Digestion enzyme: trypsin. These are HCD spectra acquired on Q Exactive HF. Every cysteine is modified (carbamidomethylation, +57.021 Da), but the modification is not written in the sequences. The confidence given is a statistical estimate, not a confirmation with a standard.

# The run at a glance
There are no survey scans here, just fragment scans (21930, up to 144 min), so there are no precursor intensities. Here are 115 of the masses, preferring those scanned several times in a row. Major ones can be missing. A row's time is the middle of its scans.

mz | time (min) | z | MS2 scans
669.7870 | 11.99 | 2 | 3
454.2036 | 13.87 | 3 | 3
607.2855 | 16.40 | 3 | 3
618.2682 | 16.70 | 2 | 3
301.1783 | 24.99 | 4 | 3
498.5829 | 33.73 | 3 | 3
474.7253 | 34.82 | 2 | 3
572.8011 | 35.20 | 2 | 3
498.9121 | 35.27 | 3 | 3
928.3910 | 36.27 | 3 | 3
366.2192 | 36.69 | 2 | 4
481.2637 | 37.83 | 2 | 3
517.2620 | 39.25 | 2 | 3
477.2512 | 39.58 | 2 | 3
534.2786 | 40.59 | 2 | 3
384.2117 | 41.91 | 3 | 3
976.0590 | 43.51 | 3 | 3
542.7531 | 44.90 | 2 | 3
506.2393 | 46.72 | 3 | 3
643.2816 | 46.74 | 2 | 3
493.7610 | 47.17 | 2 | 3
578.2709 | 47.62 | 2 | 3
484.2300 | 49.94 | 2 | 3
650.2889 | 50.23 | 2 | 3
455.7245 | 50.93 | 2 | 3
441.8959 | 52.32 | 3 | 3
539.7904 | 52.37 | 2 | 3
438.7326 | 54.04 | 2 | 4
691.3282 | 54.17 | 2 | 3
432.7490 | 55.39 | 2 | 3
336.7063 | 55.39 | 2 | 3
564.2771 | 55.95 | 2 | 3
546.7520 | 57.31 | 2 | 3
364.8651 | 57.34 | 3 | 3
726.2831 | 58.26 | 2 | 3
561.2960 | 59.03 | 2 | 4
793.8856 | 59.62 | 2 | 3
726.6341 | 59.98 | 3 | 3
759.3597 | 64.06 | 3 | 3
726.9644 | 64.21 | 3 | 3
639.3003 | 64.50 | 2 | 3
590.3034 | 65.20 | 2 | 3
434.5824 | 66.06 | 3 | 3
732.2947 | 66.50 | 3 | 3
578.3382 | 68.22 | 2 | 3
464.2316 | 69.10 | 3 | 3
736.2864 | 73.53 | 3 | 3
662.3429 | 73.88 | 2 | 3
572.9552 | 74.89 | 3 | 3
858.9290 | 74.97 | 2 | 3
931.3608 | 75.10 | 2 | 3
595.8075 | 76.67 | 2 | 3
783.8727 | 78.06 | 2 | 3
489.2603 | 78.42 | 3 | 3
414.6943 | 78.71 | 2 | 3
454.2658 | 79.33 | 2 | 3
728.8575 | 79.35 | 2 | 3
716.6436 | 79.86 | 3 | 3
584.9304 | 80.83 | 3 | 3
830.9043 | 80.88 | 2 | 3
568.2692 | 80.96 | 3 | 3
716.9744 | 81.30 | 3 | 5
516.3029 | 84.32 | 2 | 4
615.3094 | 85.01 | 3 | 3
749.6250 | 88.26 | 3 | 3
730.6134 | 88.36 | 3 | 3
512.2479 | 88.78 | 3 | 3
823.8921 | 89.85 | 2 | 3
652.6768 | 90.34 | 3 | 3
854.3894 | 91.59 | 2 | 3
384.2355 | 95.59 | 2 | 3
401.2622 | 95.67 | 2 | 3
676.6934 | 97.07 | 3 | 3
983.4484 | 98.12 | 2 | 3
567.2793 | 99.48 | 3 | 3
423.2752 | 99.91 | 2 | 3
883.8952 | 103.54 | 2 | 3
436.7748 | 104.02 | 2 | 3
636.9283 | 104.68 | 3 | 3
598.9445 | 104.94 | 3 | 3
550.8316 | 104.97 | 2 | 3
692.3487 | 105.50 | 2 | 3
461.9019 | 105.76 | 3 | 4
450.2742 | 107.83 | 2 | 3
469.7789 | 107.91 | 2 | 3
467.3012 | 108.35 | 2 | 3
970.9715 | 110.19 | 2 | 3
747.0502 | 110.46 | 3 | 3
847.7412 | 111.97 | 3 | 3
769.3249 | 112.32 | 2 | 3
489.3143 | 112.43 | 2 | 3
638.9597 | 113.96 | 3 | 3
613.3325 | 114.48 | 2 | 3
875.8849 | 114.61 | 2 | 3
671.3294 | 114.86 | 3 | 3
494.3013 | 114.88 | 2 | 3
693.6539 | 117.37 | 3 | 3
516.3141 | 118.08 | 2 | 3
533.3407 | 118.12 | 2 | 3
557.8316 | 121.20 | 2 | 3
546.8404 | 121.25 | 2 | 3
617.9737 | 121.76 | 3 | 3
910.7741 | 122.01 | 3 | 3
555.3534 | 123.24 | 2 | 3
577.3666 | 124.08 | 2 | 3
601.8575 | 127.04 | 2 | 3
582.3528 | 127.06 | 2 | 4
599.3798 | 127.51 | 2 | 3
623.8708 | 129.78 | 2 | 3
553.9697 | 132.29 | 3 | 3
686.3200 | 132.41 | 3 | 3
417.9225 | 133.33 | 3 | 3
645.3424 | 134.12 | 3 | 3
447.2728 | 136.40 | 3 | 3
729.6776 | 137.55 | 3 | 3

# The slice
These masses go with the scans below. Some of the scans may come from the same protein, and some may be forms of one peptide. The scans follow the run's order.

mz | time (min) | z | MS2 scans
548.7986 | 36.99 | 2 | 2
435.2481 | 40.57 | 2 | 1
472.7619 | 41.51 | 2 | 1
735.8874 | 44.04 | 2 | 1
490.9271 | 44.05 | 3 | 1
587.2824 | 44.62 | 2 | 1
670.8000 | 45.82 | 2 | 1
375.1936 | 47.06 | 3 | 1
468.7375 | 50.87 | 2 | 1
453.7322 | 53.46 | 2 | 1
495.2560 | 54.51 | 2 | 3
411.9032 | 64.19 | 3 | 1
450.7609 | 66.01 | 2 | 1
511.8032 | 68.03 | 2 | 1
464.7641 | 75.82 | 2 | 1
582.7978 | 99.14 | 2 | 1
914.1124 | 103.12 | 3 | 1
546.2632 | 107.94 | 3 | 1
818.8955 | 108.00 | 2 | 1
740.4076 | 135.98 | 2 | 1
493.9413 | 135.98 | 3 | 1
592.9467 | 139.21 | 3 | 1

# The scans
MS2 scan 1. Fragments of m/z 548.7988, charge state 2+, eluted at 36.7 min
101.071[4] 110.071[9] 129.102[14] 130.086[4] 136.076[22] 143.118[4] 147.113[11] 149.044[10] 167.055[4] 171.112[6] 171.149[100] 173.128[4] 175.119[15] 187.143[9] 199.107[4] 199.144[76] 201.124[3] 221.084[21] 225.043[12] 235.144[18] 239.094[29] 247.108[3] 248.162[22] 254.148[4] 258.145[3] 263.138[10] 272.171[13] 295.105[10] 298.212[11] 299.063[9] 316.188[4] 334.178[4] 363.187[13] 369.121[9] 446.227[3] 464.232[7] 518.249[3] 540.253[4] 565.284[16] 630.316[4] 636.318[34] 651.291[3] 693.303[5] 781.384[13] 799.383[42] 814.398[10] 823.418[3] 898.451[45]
Annotation: 171.149 is a_2 | 199.144 is b_2 | 898.451 is y_8 | 799.383 is y_7 | 636.318 is y_6 | 136.076 is imm Y | 248.162 is y_2 | 235.144 is int VY-28 | 565.284 is y_5 | 129.102 is y_1-18 | 363.187 is y_3 | 298.212 is b_3 | 147.113 is y_1 | 263.138 is int VY | 464.232 is y_4 | 334.178 is int VYA | 130.086 is y_1-17 | 446.227 is y_4-18
First choice: VVVYATTDTK
Confidence: secure, 99%

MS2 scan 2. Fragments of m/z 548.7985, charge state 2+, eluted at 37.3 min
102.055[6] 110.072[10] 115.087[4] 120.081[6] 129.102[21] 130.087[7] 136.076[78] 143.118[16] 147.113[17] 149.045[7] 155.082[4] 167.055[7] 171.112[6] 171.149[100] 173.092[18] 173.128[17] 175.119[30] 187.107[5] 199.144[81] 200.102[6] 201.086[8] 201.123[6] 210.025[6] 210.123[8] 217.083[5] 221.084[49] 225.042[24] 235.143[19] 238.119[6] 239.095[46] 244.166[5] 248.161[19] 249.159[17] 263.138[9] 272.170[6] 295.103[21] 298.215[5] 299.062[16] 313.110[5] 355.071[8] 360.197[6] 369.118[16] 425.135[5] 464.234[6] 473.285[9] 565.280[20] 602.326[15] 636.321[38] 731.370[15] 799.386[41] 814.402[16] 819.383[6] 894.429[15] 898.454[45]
The same precursor as scan 1. Shared peaks include that scan's b_3, y_1, y_2, y_4, y_5, y_6, y_7 and y_8.
Annotation: 171.149 is a_2 | 199.144 is b_2 | 136.076 is imm Y | 898.454 is y_8 | 799.386 is y_7 | 636.321 is y_6 | 129.102 is y_1-18 | 565.280 is y_5 | 248.161 is y_2 | 235.143 is int VY-28 | 173.092 is int AT | 147.113 is y_1 | 263.138 is int VY | 130.087 is y_1-17 | 464.234 is y_4 | 298.215 is b_3 | 217.083 is int TD | 155.082 is int AT-18
First choice: VVVYATTDTK
Confidence: secure, 99%

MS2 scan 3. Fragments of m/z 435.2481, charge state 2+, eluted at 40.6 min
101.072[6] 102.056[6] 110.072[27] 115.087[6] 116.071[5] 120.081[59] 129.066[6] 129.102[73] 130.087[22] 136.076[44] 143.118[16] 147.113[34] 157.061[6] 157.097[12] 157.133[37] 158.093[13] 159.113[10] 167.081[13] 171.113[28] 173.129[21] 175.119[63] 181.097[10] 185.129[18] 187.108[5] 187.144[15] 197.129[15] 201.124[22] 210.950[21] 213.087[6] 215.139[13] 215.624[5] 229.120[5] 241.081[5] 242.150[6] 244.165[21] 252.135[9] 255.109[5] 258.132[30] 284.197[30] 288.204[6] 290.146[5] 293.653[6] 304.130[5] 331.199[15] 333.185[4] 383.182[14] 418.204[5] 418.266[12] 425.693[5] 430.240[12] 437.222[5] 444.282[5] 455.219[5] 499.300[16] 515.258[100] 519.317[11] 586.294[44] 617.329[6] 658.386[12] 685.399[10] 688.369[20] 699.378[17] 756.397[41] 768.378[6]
Annotation: 515.258 is y_4 | 175.119 is y_1 | 586.294 is y_5 | 756.397 is y_7 | 284.197 is b_3 | 258.132 is y_4^2 | 171.113 is b_2 | 699.378 is y_6 | 143.118 is a_2 | 158.093 is y_1-17 | 101.072 is imm Q | 293.653 is y_5^2 | 242.150 is int GLA | 290.146 is y_2 | 418.204 is y_3
First choice: LGLAPQDR
Confidence: probable, 90%

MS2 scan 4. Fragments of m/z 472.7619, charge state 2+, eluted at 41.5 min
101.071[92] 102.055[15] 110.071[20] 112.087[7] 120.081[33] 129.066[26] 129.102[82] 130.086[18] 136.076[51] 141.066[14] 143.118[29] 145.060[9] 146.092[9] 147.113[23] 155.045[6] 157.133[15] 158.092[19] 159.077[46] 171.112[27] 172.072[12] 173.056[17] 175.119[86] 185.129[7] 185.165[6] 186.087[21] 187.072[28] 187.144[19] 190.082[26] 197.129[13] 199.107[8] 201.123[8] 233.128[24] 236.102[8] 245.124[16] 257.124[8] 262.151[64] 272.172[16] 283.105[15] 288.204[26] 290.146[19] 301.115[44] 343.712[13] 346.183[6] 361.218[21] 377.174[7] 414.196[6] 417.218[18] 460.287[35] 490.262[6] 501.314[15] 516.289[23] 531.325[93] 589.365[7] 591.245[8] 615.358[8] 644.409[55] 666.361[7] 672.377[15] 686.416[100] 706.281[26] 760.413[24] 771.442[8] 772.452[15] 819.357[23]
Annotation: 531.325 is y_5 | 101.071 is imm Q | 175.119 is y_1 | 262.151 is y_2 | 644.409 is y_6 | 301.115 is b_3 | 460.287 is y_4 | 361.218 is y_3 | 158.092 is y_1-17 | 173.056 is b_2 | 245.124 is y_2-17 | 283.105 is b_3-18 | 145.060 is a_2 | 112.087 is imm R-17 | 155.045 is b_2-18 | 414.196 is b_4
First choice: DGQLAVVSR
Confidence: secure, 99%
Another precursor seems to contribute: AVVGVVAGGGR/2 at m/z 471.28, with 171.112 is b_2 | 346.183 is y_4 | 417.218 is y_5 | 516.289 is y_6 | 615.358 is y_7 | 672.377 is y_8 | 771.442 is y_9

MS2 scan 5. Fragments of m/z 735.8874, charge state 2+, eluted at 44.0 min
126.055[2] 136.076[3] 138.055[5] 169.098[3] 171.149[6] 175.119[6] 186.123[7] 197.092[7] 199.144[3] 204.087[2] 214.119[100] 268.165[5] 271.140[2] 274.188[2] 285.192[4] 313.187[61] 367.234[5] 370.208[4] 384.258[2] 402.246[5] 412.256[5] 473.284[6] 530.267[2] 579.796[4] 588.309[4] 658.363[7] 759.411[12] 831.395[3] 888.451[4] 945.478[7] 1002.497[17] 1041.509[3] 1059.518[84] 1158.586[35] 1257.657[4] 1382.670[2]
Annotation: 214.119 is b_2 | 1059.518 is y_12 | 313.187 is b_3 | 1158.586 is y_13 | 1002.497 is y_11 | 759.411 is y_8 | 945.478 is y_10 | 658.363 is y_7 | 197.092 is b_2-17 | 186.123 is a_2 | 175.119 is y_1 | 473.284 is y_5 | 171.149 is int VV-28 | 402.246 is y_4 | 412.256 is b_4 | 370.208 is int NVVG | 888.451 is y_9 | 285.192 is a_3 | 1257.657 is y_14 | 579.796 is y_13^2 | 199.144 is int VV | 1041.509 is y_12-18 | 274.188 is y_2 | 271.140 is int VGGG | 530.267 is y_12^2 | 384.258 is a_4
First choice: VNVVGGGETGQAGAVR
Confidence: secure, 99%

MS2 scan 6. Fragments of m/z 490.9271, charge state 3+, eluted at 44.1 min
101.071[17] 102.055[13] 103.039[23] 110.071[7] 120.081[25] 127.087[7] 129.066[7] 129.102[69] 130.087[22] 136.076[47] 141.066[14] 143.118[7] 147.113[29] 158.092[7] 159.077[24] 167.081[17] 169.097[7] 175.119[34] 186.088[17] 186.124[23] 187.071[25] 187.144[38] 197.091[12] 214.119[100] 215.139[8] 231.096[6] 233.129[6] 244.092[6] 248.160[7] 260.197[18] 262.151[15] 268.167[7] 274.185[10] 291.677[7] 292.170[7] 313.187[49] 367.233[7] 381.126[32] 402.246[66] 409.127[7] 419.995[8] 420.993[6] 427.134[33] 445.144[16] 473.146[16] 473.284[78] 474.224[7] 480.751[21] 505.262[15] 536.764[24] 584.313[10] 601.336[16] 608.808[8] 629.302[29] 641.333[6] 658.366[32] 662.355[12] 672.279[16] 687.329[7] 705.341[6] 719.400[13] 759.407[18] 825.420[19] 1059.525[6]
Same neutral mass as scan 5, at another charge and at about the same time. Recurring here: scan 5's b_3, y_1, y_2, y_4, y_5, y_7, y_8 and y_12.
Annotation: 214.119 is b_2 | 473.284 is y_5 | 402.246 is y_4 | 313.187 is b_3 | 175.119 is y_1 | 658.366 is y_7 | 186.124 is a_2 | 759.407 is y_8 | 101.071 is imm Q | 601.336 is y_6 | 102.055 is imm E | 197.091 is b_2-17 | 584.313 is y_6-17 | 274.185 is y_2 | 158.092 is y_1-17 | 1059.525 is y_12 | 244.092 is int GGE | 641.333 is y_7-17
First choice: VNVVGGGETGQAGAVR
Confidence: secure, 99%

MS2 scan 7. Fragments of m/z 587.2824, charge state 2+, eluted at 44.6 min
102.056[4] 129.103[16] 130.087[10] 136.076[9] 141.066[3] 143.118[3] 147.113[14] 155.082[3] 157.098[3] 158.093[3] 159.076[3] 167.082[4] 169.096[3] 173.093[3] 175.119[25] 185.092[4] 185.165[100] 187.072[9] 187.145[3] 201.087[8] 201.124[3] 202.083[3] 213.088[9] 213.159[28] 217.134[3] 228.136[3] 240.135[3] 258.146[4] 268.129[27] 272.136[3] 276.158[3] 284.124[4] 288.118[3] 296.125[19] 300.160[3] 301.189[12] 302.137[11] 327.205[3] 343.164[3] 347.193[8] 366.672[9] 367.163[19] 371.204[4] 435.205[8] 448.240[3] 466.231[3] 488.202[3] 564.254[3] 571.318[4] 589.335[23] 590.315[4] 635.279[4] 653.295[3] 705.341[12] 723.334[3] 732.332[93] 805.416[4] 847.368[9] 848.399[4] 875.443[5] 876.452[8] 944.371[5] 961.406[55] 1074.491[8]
Annotation: 185.165 is a_2 | 732.332 is y_6 | 961.406 is y_8 | 213.159 is b_2 | 175.119 is y_1 | 847.368 is y_7 | 366.672 is y_6^2 | 213.088 is int DP | 1074.491 is y_9 | 435.205 is y_3 | 201.087 is int AE | 944.371 is y_8-17 | 284.124 is int DPA | 185.092 is int DP-28 | 635.279 is y_5 | 102.056 is imm E | 228.136 is int IN | 173.093 is int AE-28 | 343.164 is int IND | 564.254 is y_4 | 327.205 is b_3 | 158.093 is y_1-17 | 169.096 is int PA
First choice: VINDPAEMER
Confidence: secure, 99%

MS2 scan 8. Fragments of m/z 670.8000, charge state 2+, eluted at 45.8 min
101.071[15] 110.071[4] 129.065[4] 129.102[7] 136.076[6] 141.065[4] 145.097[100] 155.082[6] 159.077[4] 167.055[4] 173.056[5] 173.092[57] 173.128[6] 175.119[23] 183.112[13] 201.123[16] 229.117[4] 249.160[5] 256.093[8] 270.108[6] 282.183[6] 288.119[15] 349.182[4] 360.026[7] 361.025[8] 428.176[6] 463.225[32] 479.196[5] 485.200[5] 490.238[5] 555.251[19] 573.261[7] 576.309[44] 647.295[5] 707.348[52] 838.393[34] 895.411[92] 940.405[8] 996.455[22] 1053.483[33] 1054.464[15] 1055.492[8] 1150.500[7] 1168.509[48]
Annotation: 145.097 is a_2 | 895.411 is y_8 | 173.092 is b_2 | 707.348 is y_6 | 1168.509 is y_11 | 576.309 is y_5 | 838.393 is y_7 | 1053.483 is y_10 | 463.225 is y_4 | 175.119 is y_1 | 996.455 is y_9 | 288.119 is b_3 | 1150.500 is y_11-18 | 428.176 is b_5-18 | 270.108 is b_3-18 | 155.082 is b_2-18 | 173.056 is int DG | 485.200 is b_6-18 | 349.182 is y_3 | 159.077 is int GT | 141.065 is int GT-18
First choice: TADGTGMMINSSR
Confidence: secure, 99%

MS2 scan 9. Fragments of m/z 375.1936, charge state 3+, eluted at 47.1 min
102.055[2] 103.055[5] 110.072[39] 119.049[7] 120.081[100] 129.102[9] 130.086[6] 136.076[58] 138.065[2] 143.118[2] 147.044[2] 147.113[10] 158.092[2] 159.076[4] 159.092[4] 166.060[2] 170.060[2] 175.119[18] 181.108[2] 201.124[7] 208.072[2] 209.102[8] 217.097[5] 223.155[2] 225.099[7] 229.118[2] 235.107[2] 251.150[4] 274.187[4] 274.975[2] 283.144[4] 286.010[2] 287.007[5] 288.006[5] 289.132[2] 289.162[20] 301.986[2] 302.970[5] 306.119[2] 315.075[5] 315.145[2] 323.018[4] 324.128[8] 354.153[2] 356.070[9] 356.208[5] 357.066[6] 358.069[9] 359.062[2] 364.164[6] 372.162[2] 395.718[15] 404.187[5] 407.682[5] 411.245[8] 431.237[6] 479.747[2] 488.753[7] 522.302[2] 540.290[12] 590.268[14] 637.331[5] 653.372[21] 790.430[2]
Annotation: 120.081 is imm F | 110.072 is imm H | 653.372 is y_5 | 175.119 is y_1 | 395.718 is y_6^2 | 540.290 is y_4 | 209.102 is int AH | 324.128 is int DAH | 411.245 is y_3 | 488.753 is y_8^2 | 431.237 is y_7^2 | 274.187 is y_2 | 251.150 is int HL | 181.108 is int AH-28 | 235.107 is a_2 | 102.055 is imm E | 790.430 is y_6 | 158.092 is y_1-17 | 223.155 is int HL-28 | 479.747 is y_8-18^2
First choice: FDAHLEHVR
Confidence: secure, 99%

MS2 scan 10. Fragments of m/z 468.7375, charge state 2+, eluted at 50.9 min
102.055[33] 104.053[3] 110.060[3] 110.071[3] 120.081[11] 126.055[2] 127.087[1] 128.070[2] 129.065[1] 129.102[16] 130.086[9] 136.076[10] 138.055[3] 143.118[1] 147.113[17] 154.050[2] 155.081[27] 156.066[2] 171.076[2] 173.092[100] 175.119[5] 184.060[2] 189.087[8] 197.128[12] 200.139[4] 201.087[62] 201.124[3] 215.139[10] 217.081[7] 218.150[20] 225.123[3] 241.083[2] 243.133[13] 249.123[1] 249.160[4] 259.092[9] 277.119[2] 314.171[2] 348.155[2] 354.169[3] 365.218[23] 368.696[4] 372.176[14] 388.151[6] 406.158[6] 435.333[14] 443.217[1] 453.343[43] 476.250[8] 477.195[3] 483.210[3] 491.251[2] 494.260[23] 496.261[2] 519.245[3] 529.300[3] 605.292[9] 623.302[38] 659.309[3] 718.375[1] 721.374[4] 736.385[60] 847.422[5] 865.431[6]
Annotation: 173.092 is a_2 | 201.087 is b_2 | 736.385 is y_6 | 623.302 is y_5 | 102.055 is imm E | 365.218 is y_3 | 494.260 is y_4 | 218.150 is y_2 | 147.113 is y_1 | 129.102 is y_1-18 | 372.176 is int EIE | 243.133 is int EI | 120.081 is imm F | 215.139 is int EI-28 | 259.092 is int EE | 605.292 is y_5-18 | 130.086 is y_1-17 | 476.250 is y_4-18 | 388.151 is int EEF-18 | 865.431 is y_7 | 406.158 is int EEF | 847.422 is y_7-18 | 200.139 is y_2-18 | 368.696 is y_6^2 | 477.195 is int EEFA | 519.245 is int IEEF | 225.123 is int EI-18 | 201.124 is y_2-17 | 277.119 is int EF | 348.155 is int EFA | 314.171 is b_3 | 241.083 is int EE-18 | 718.375 is y_6-18 | 443.217 is b_4 | 249.123 is int EF-28
First choice: AEIEEFAK
Confidence: secure, 99%

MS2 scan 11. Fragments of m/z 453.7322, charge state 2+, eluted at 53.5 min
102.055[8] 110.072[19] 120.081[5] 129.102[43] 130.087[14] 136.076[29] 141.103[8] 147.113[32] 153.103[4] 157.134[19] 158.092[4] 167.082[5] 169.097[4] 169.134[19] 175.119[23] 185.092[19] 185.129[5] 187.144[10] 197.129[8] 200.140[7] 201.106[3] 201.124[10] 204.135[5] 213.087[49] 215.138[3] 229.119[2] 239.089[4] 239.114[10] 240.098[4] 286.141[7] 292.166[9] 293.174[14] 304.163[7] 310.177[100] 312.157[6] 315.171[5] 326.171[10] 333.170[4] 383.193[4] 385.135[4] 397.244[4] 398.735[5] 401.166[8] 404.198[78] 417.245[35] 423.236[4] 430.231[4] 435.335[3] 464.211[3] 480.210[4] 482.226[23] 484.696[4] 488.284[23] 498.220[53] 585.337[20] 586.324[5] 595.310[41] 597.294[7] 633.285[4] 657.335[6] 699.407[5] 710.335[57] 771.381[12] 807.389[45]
Annotation: 310.177 is y_2 | 404.198 is y_7^2 | 710.335 is y_6 | 498.220 is int PDIGD | 213.087 is int PD | 807.389 is y_7 | 129.102 is y_1-18 | 595.310 is y_5 | 147.113 is y_1 | 136.076 is imm Y | 482.226 is y_4 | 185.092 is int PD-28 | 169.134 is a_2 | 130.087 is y_1-17 | 201.124 is int DI-28 | 326.171 is int PDI | 292.166 is y_2-18 | 197.129 is b_2 | 401.166 is int DIGD | 286.141 is int DIG | 597.294 is b_6 | 312.157 is b_3 | 383.193 is int PDIG | 464.211 is y_4-18 | 229.119 is int DI
First choice: VPDIGDYK
Confidence: secure, 99%
Another precursor seems to contribute: ALTHYANPALER/3 at m/z 452.57, with 175.119 is y_1 | 185.129 is b_2 | 304.163 is y_2 | 417.245 is y_3 | 423.236 is b_4 | 488.284 is y_4 | 585.337 is y_5 | 657.335 is b_6 | 771.381 is b_7

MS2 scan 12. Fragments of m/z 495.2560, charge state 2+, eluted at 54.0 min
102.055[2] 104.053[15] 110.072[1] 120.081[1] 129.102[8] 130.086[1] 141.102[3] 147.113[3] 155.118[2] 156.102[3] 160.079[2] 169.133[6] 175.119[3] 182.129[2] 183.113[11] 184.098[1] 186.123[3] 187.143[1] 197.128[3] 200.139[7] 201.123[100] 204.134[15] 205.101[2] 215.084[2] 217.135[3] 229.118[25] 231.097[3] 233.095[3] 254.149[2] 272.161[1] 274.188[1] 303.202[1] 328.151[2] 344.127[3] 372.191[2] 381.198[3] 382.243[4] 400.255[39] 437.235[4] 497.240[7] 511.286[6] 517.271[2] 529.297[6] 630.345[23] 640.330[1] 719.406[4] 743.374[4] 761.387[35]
Annotation: 201.123 is a_2 | 400.255 is y_4 | 761.387 is y_7 | 229.118 is b_2 | 630.345 is y_6 | 204.134 is y_2 | 104.053 is imm M | 129.102 is y_1-18 | 169.133 is int PV-28 | 529.297 is y_5 | 511.286 is y_5-18 | 743.374 is y_7-18 | 382.243 is y_4-18 | 186.123 is y_2-18 | 231.097 is int TE | 381.198 is y_7^2 | 147.113 is y_1 | 197.128 is int PV | 233.095 is int MT | 372.191 is y_7-18^2 | 102.055 is imm E | 328.151 is int TEP | 254.149 is int PVG | 215.084 is int MT-18 | 205.101 is int MT-28 | 130.086 is y_1-17 | 303.202 is y_3
First choice: DLMTEPVGK
Confidence: probable, 90%

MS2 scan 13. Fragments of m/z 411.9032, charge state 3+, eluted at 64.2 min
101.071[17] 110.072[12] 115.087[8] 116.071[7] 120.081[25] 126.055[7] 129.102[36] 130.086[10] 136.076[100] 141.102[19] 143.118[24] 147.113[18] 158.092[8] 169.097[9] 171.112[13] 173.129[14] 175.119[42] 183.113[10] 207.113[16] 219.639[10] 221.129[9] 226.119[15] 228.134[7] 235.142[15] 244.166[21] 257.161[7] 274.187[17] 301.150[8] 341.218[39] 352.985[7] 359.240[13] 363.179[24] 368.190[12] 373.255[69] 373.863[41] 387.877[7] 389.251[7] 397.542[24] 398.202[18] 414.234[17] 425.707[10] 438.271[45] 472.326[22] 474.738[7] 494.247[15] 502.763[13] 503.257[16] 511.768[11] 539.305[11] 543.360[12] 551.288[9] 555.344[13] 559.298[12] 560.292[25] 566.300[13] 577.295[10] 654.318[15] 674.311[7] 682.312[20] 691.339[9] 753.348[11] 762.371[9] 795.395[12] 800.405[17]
Annotation: 136.076 is imm Y | 373.255 is y_3 | 175.119 is y_1 | 472.326 is y_4 | 414.234 is b_4 | 274.187 is y_2 | 543.360 is y_5 | 577.295 is b_5 | 169.097 is b_2-17 | 762.371 is b_7 | 691.339 is b_6 | 301.150 is b_3 | 158.092 is y_1-17 | 674.311 is b_6-17 | 257.161 is y_2-17
First choice: KGDIYNAVVVR
Confidence: secure, 99%

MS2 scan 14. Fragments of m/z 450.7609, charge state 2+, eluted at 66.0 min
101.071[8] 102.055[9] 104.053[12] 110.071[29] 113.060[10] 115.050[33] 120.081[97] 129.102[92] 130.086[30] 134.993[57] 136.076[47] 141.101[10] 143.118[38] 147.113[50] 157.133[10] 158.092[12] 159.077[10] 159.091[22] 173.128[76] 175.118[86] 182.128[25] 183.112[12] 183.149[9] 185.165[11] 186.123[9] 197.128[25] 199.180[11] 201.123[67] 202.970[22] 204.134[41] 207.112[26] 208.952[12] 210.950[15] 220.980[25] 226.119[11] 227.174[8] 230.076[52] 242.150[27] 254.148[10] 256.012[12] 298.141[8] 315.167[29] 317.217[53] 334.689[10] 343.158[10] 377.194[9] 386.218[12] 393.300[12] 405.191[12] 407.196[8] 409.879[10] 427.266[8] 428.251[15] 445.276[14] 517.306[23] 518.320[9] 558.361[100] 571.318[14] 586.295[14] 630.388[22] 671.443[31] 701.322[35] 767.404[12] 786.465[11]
Annotation: 558.361 is y_5 | 129.102 is y_1-18 | 317.217 is y_3 | 230.076 is b_3 | 147.113 is y_1 | 204.134 is y_2 | 115.050 is b_2 | 671.443 is y_6 | 130.086 is y_1-17 | 315.167 is a_4 | 428.251 is y_4-17 | 445.276 is y_4 | 786.465 is y_7 | 343.158 is b_4 | 186.123 is y_2-18 | 427.266 is y_4-18 | 101.071 is imm Q
First choice: GGDIIQLGK
Confidence: secure, 99%

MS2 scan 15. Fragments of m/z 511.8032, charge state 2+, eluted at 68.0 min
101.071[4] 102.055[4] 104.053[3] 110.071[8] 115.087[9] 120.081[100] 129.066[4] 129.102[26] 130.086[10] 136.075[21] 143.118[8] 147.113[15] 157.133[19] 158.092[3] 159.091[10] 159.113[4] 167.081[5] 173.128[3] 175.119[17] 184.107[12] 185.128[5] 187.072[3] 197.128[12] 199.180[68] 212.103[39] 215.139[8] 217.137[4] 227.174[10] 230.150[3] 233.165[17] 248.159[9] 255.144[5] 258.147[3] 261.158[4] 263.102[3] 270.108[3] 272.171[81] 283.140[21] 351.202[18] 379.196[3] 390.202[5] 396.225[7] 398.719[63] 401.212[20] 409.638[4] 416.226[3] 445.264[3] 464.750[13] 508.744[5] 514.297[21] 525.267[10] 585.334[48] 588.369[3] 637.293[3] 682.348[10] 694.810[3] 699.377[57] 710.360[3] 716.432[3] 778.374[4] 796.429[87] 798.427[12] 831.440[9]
Annotation: 796.429 is y_7 | 272.171 is y_2 | 199.180 is a_2 | 398.719 is y_7^2 | 699.377 is y_6 | 585.334 is y_5 | 212.103 is int PN | 514.297 is y_4 | 283.140 is int PNA | 401.212 is y_3 | 157.133 is int AI-28 | 175.119 is y_1 | 184.107 is int PN-28 | 682.348 is y_6-17 | 227.174 is b_2 | 525.267 is int PNAIE | 396.225 is int IPNA | 255.144 is y_2-17 | 185.128 is int AI | 390.202 is y_7-17^2 | 102.055 is imm E | 158.092 is y_1-17
First choice: LIPNAIEPR
Confidence: secure, 99%

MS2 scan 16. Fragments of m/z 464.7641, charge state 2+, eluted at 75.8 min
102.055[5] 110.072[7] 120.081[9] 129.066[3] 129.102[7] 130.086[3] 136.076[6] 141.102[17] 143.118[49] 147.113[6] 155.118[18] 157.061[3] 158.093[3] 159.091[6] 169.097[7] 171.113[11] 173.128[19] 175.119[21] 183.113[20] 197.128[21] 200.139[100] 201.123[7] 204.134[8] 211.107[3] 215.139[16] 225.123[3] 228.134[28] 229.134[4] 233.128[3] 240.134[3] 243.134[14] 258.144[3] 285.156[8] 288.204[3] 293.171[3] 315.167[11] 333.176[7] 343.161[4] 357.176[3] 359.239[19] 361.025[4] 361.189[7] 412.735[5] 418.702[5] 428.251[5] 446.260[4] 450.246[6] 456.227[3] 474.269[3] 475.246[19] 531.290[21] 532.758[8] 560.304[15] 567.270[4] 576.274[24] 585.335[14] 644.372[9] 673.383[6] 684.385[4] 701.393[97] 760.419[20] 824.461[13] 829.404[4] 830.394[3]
Annotation: 200.139 is a_2 | 701.393 is y_7 | 228.134 is b_2 | 531.290 is y_5 | 175.119 is y_1 | 359.239 is y_3 | 644.372 is y_6 | 285.156 is b_3 | 343.161 is int GLGD | 211.107 is b_2-17 | 158.093 is y_1-17 | 357.176 is int GDIA | 474.269 is y_4
First choice: NIGLGDIAR
Confidence: secure, 99%

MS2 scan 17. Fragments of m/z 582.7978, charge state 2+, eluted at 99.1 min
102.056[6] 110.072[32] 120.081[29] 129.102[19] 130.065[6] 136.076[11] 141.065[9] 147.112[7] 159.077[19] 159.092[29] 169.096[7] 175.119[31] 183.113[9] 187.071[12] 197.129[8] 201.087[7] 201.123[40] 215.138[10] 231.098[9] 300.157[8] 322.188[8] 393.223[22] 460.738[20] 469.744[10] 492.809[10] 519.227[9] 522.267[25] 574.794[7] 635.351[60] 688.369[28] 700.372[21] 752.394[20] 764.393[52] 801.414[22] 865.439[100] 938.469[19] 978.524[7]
Annotation: 865.439 is y_7 | 635.351 is y_5 | 764.393 is y_6 | 175.119 is y_1 | 120.081 is imm F | 522.267 is y_4 | 393.223 is y_3 | 159.077 is a_2 | 187.071 is b_2 | 215.138 is int IT | 231.098 is int TE | 322.188 is y_2 | 197.129 is int IT-18 | 300.157 is b_3 | 978.524 is y_8 | 201.087 is int EA | 102.056 is imm E
First choice: ADITELEAFR
Confidence: secure, 99%

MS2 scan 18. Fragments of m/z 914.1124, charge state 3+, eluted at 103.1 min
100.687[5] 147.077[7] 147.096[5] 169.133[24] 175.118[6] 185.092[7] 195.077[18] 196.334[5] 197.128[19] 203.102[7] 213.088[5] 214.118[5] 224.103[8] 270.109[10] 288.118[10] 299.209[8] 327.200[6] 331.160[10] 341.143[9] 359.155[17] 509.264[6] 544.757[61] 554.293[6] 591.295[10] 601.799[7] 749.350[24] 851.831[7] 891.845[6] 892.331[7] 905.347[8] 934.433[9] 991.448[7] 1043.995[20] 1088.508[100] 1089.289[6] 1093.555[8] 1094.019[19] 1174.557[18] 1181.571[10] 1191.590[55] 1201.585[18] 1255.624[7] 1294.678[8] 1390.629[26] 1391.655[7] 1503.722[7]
Annotation: 544.757 is y_12^2 | 1191.590 is y_24^2 | 169.133 is int PV-28 | 749.350 is y_8 | 1043.995 is y_21^2 | 197.128 is int PV | 1201.585 is y_13 | 359.155 is b_4 | 331.160 is a_4 | 288.118 is b_3 | 270.109 is b_3-18 | 934.433 is y_10 | 341.143 is b_4-18 | 203.102 is a_2 | 991.448 is y_11 | 1255.624 is y_26^2 | 175.118 is y_1 | 213.088 is b_2-18
First choice: ETGAPVVFDATHSVQLPGGQGTSSGGQR
Confidence: probable, 90%

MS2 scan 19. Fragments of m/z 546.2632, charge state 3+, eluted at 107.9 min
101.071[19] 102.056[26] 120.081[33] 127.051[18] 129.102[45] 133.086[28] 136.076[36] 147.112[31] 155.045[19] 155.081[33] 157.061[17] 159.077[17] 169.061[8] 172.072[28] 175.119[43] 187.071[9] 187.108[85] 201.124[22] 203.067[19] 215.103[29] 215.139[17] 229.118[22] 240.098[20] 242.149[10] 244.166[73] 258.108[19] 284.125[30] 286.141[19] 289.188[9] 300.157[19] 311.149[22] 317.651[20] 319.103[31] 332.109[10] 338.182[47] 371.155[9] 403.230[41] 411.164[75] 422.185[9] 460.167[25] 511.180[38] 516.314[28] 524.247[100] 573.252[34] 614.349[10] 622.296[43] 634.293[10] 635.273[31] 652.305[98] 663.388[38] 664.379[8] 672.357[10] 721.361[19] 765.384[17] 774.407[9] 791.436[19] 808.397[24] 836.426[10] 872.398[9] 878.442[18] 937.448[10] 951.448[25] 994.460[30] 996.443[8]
Annotation: 524.247 is y_4 | 652.305 is y_5 | 338.182 is y_2 | 175.119 is y_1 | 136.076 is imm Y | 573.252 is b_5 | 635.273 is y_5-17 | 102.056 is imm E | 951.448 is y_8 | 460.167 is b_4 | 317.651 is y_5-18^2 | 300.157 is int IDA | 101.071 is imm Q | 203.067 is b_2 | 765.384 is y_6 | 332.109 is b_3 | 634.293 is y_5-18 | 836.426 is y_7 | 872.398 is b_8
First choice: SDEQIIDALQGEYR
Confidence: secure, 99%

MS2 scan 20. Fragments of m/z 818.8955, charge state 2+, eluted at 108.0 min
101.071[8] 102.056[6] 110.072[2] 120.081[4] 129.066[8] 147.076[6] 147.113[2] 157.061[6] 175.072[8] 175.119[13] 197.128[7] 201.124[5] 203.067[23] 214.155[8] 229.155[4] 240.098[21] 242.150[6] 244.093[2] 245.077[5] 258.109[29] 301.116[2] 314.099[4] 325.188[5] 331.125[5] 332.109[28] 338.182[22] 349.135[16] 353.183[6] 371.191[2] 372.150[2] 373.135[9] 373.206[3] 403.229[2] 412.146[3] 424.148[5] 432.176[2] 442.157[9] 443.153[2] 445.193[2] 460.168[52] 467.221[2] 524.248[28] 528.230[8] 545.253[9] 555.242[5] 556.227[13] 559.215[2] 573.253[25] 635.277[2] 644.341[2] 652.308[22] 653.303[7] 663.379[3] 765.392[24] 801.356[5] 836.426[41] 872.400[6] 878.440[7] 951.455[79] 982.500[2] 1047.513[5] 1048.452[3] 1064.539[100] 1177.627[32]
Same neutral mass as scan 19, in a different charge state and at about the same time. Recurring here: that scan's b_8, y_1, y_2, y_4, y_5, y_6, y_7 and y_8.
Annotation: 1064.539 is y_9 | 951.455 is y_8 | 460.168 is b_4 | 836.426 is y_7 | 1177.627 is y_10 | 258.109 is int EQ | 332.109 is b_3 | 524.248 is y_4 | 573.253 is b_5 | 765.392 is y_6 | 203.067 is b_2 | 652.308 is y_5 | 338.182 is y_2 | 240.098 is int EQ-18 | 556.227 is b_5-17 | 175.119 is y_1 | 373.135 is int DEQ | 442.157 is b_4-18 | 545.253 is a_5 | 214.155 is int QI-28 | 101.071 is imm Q | 175.072 is a_2 | 353.183 is int EQI-18 | 102.056 is imm E | 872.400 is b_8 | 242.150 is int QI | 245.077 is int DE | 555.242 is b_5-18 | 1047.513 is y_9-17 | 314.099 is b_3-18 | 467.221 is y_3 | 635.277 is y_5-17 | 644.341 is y_11-18^2 | 371.191 is int EQI | 432.176 is a_4
First choice: SDEQIIDALQGEYR
Confidence: secure, 99%

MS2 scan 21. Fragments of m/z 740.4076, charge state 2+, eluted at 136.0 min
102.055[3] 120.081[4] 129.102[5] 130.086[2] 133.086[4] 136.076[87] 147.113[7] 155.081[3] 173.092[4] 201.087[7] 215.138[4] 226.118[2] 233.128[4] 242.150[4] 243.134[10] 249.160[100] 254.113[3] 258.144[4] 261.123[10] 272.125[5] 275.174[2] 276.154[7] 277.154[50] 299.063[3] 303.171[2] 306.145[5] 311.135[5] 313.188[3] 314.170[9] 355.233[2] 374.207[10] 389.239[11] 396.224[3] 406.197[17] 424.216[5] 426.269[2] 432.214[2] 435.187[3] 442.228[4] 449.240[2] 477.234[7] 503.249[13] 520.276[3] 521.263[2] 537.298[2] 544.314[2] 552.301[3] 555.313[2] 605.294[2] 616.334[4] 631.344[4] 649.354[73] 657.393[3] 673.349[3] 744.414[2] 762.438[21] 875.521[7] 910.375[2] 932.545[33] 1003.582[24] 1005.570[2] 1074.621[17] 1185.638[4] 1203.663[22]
Annotation: 249.160 is a_2 | 136.076 is imm Y | 649.354 is y_5 | 277.154 is b_2 | 932.545 is y_8 | 1003.582 is y_9 | 1203.663 is y_11 | 762.438 is y_6 | 1074.621 is y_10 | 406.197 is b_3 | 503.249 is int PYLE | 389.239 is y_3 | 374.207 is int LPY | 261.123 is int PY | 243.134 is int LE | 314.170 is int LEA | 875.521 is y_7 | 477.234 is b_4 | 201.087 is int EA | 276.154 is y_2 | 147.113 is y_1 | 129.102 is y_1-18 | 272.125 is int EAA | 233.128 is int PY-28 | 173.092 is int EA-28 | 242.150 is int AGL | 258.144 is y_2-18 | 215.138 is int LE-28 | 631.344 is y_5-18 | 313.188 is int AAGL | 552.301 is y_4 | 102.055 is imm E | 254.113 is int EAA-18 | 605.294 is b_6 | 449.240 is a_4 | 355.233 is int AGLL | 130.086 is y_1-17
First choice: YLEAAGLLPYLEK
Confidence: secure, 99%

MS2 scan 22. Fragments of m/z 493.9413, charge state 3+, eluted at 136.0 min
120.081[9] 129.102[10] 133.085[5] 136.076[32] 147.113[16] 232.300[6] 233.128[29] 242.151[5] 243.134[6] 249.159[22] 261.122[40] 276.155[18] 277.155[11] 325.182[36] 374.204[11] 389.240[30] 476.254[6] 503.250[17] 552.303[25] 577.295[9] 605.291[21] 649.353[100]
Same neutral mass as scan 21, at another charge and at about the same time. Shared peaks include that scan's b_2, b_6, y_1, y_2, y_3, y_4 and y_5.
Annotation: 649.353 is y_5 | 261.122 is int PY | 325.182 is y_5^2 | 136.076 is imm Y | 389.240 is y_3 | 233.128 is int PY-28 | 552.303 is y_4 | 249.159 is a_2 | 605.291 is b_6 | 276.155 is y_2 | 503.250 is int PYLE | 147.113 is y_1 | 277.155 is b_2 | 374.204 is int LPY | 129.102 is y_1-18 | 577.295 is a_6 | 243.134 is int LE | 242.151 is int AGL
First choice: YLEAAGLLPYLEK
Confidence: secure, 99%

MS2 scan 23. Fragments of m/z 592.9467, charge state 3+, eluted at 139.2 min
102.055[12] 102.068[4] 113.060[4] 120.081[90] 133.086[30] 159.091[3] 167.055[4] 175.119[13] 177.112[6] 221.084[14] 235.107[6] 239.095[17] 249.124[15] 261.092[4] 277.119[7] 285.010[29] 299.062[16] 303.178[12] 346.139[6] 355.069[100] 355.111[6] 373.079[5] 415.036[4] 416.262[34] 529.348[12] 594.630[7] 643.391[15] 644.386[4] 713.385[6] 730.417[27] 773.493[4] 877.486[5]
Annotation: 120.081 is imm F | 416.262 is y_3 | 730.417 is y_6 | 249.124 is a_2 | 643.391 is y_5 | 175.119 is y_1 | 529.348 is y_4 | 102.055 is imm E | 303.178 is y_2 | 277.119 is b_2 | 346.139 is b_3-18 | 235.107 is int SF | 713.385 is y_6-17 | 877.486 is y_7 | 261.092 is int ME
First choice: FESFMEEFSNILQR
Confidence: secure, 99%

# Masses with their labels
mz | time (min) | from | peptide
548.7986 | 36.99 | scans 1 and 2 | VVVYATTDTK
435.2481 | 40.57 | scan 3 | LGLAPQDR
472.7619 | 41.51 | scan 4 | DGQLAVVSR
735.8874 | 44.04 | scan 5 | VNVVGGGETGQAGAVR
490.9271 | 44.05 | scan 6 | VNVVGGGETGQAGAVR
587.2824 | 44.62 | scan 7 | VINDPAEMER
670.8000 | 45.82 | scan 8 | TADGTGMMINSSR
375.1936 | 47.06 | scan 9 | FDAHLEHVR
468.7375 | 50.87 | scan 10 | AEIEEFAK
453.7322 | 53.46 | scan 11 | VPDIGDYK
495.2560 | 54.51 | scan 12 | DLMTEPVGK
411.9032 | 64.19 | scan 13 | KGDIYNAVVVR
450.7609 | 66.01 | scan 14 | GGDIIQLGK
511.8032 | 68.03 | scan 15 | LIPNAIEPR
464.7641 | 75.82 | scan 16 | NIGLGDIAR
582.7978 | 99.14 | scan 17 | ADITELEAFR
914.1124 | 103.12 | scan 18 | ETGAPVVFDATHSVQLPGGQGTSSGGQR
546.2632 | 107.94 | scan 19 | SDEQIIDALQGEYR
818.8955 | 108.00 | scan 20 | SDEQIIDALQGEYR
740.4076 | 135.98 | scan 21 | YLEAAGLLPYLEK
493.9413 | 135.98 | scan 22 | YLEAAGLLPYLEK
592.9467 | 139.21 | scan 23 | FESFMEEFSNILQR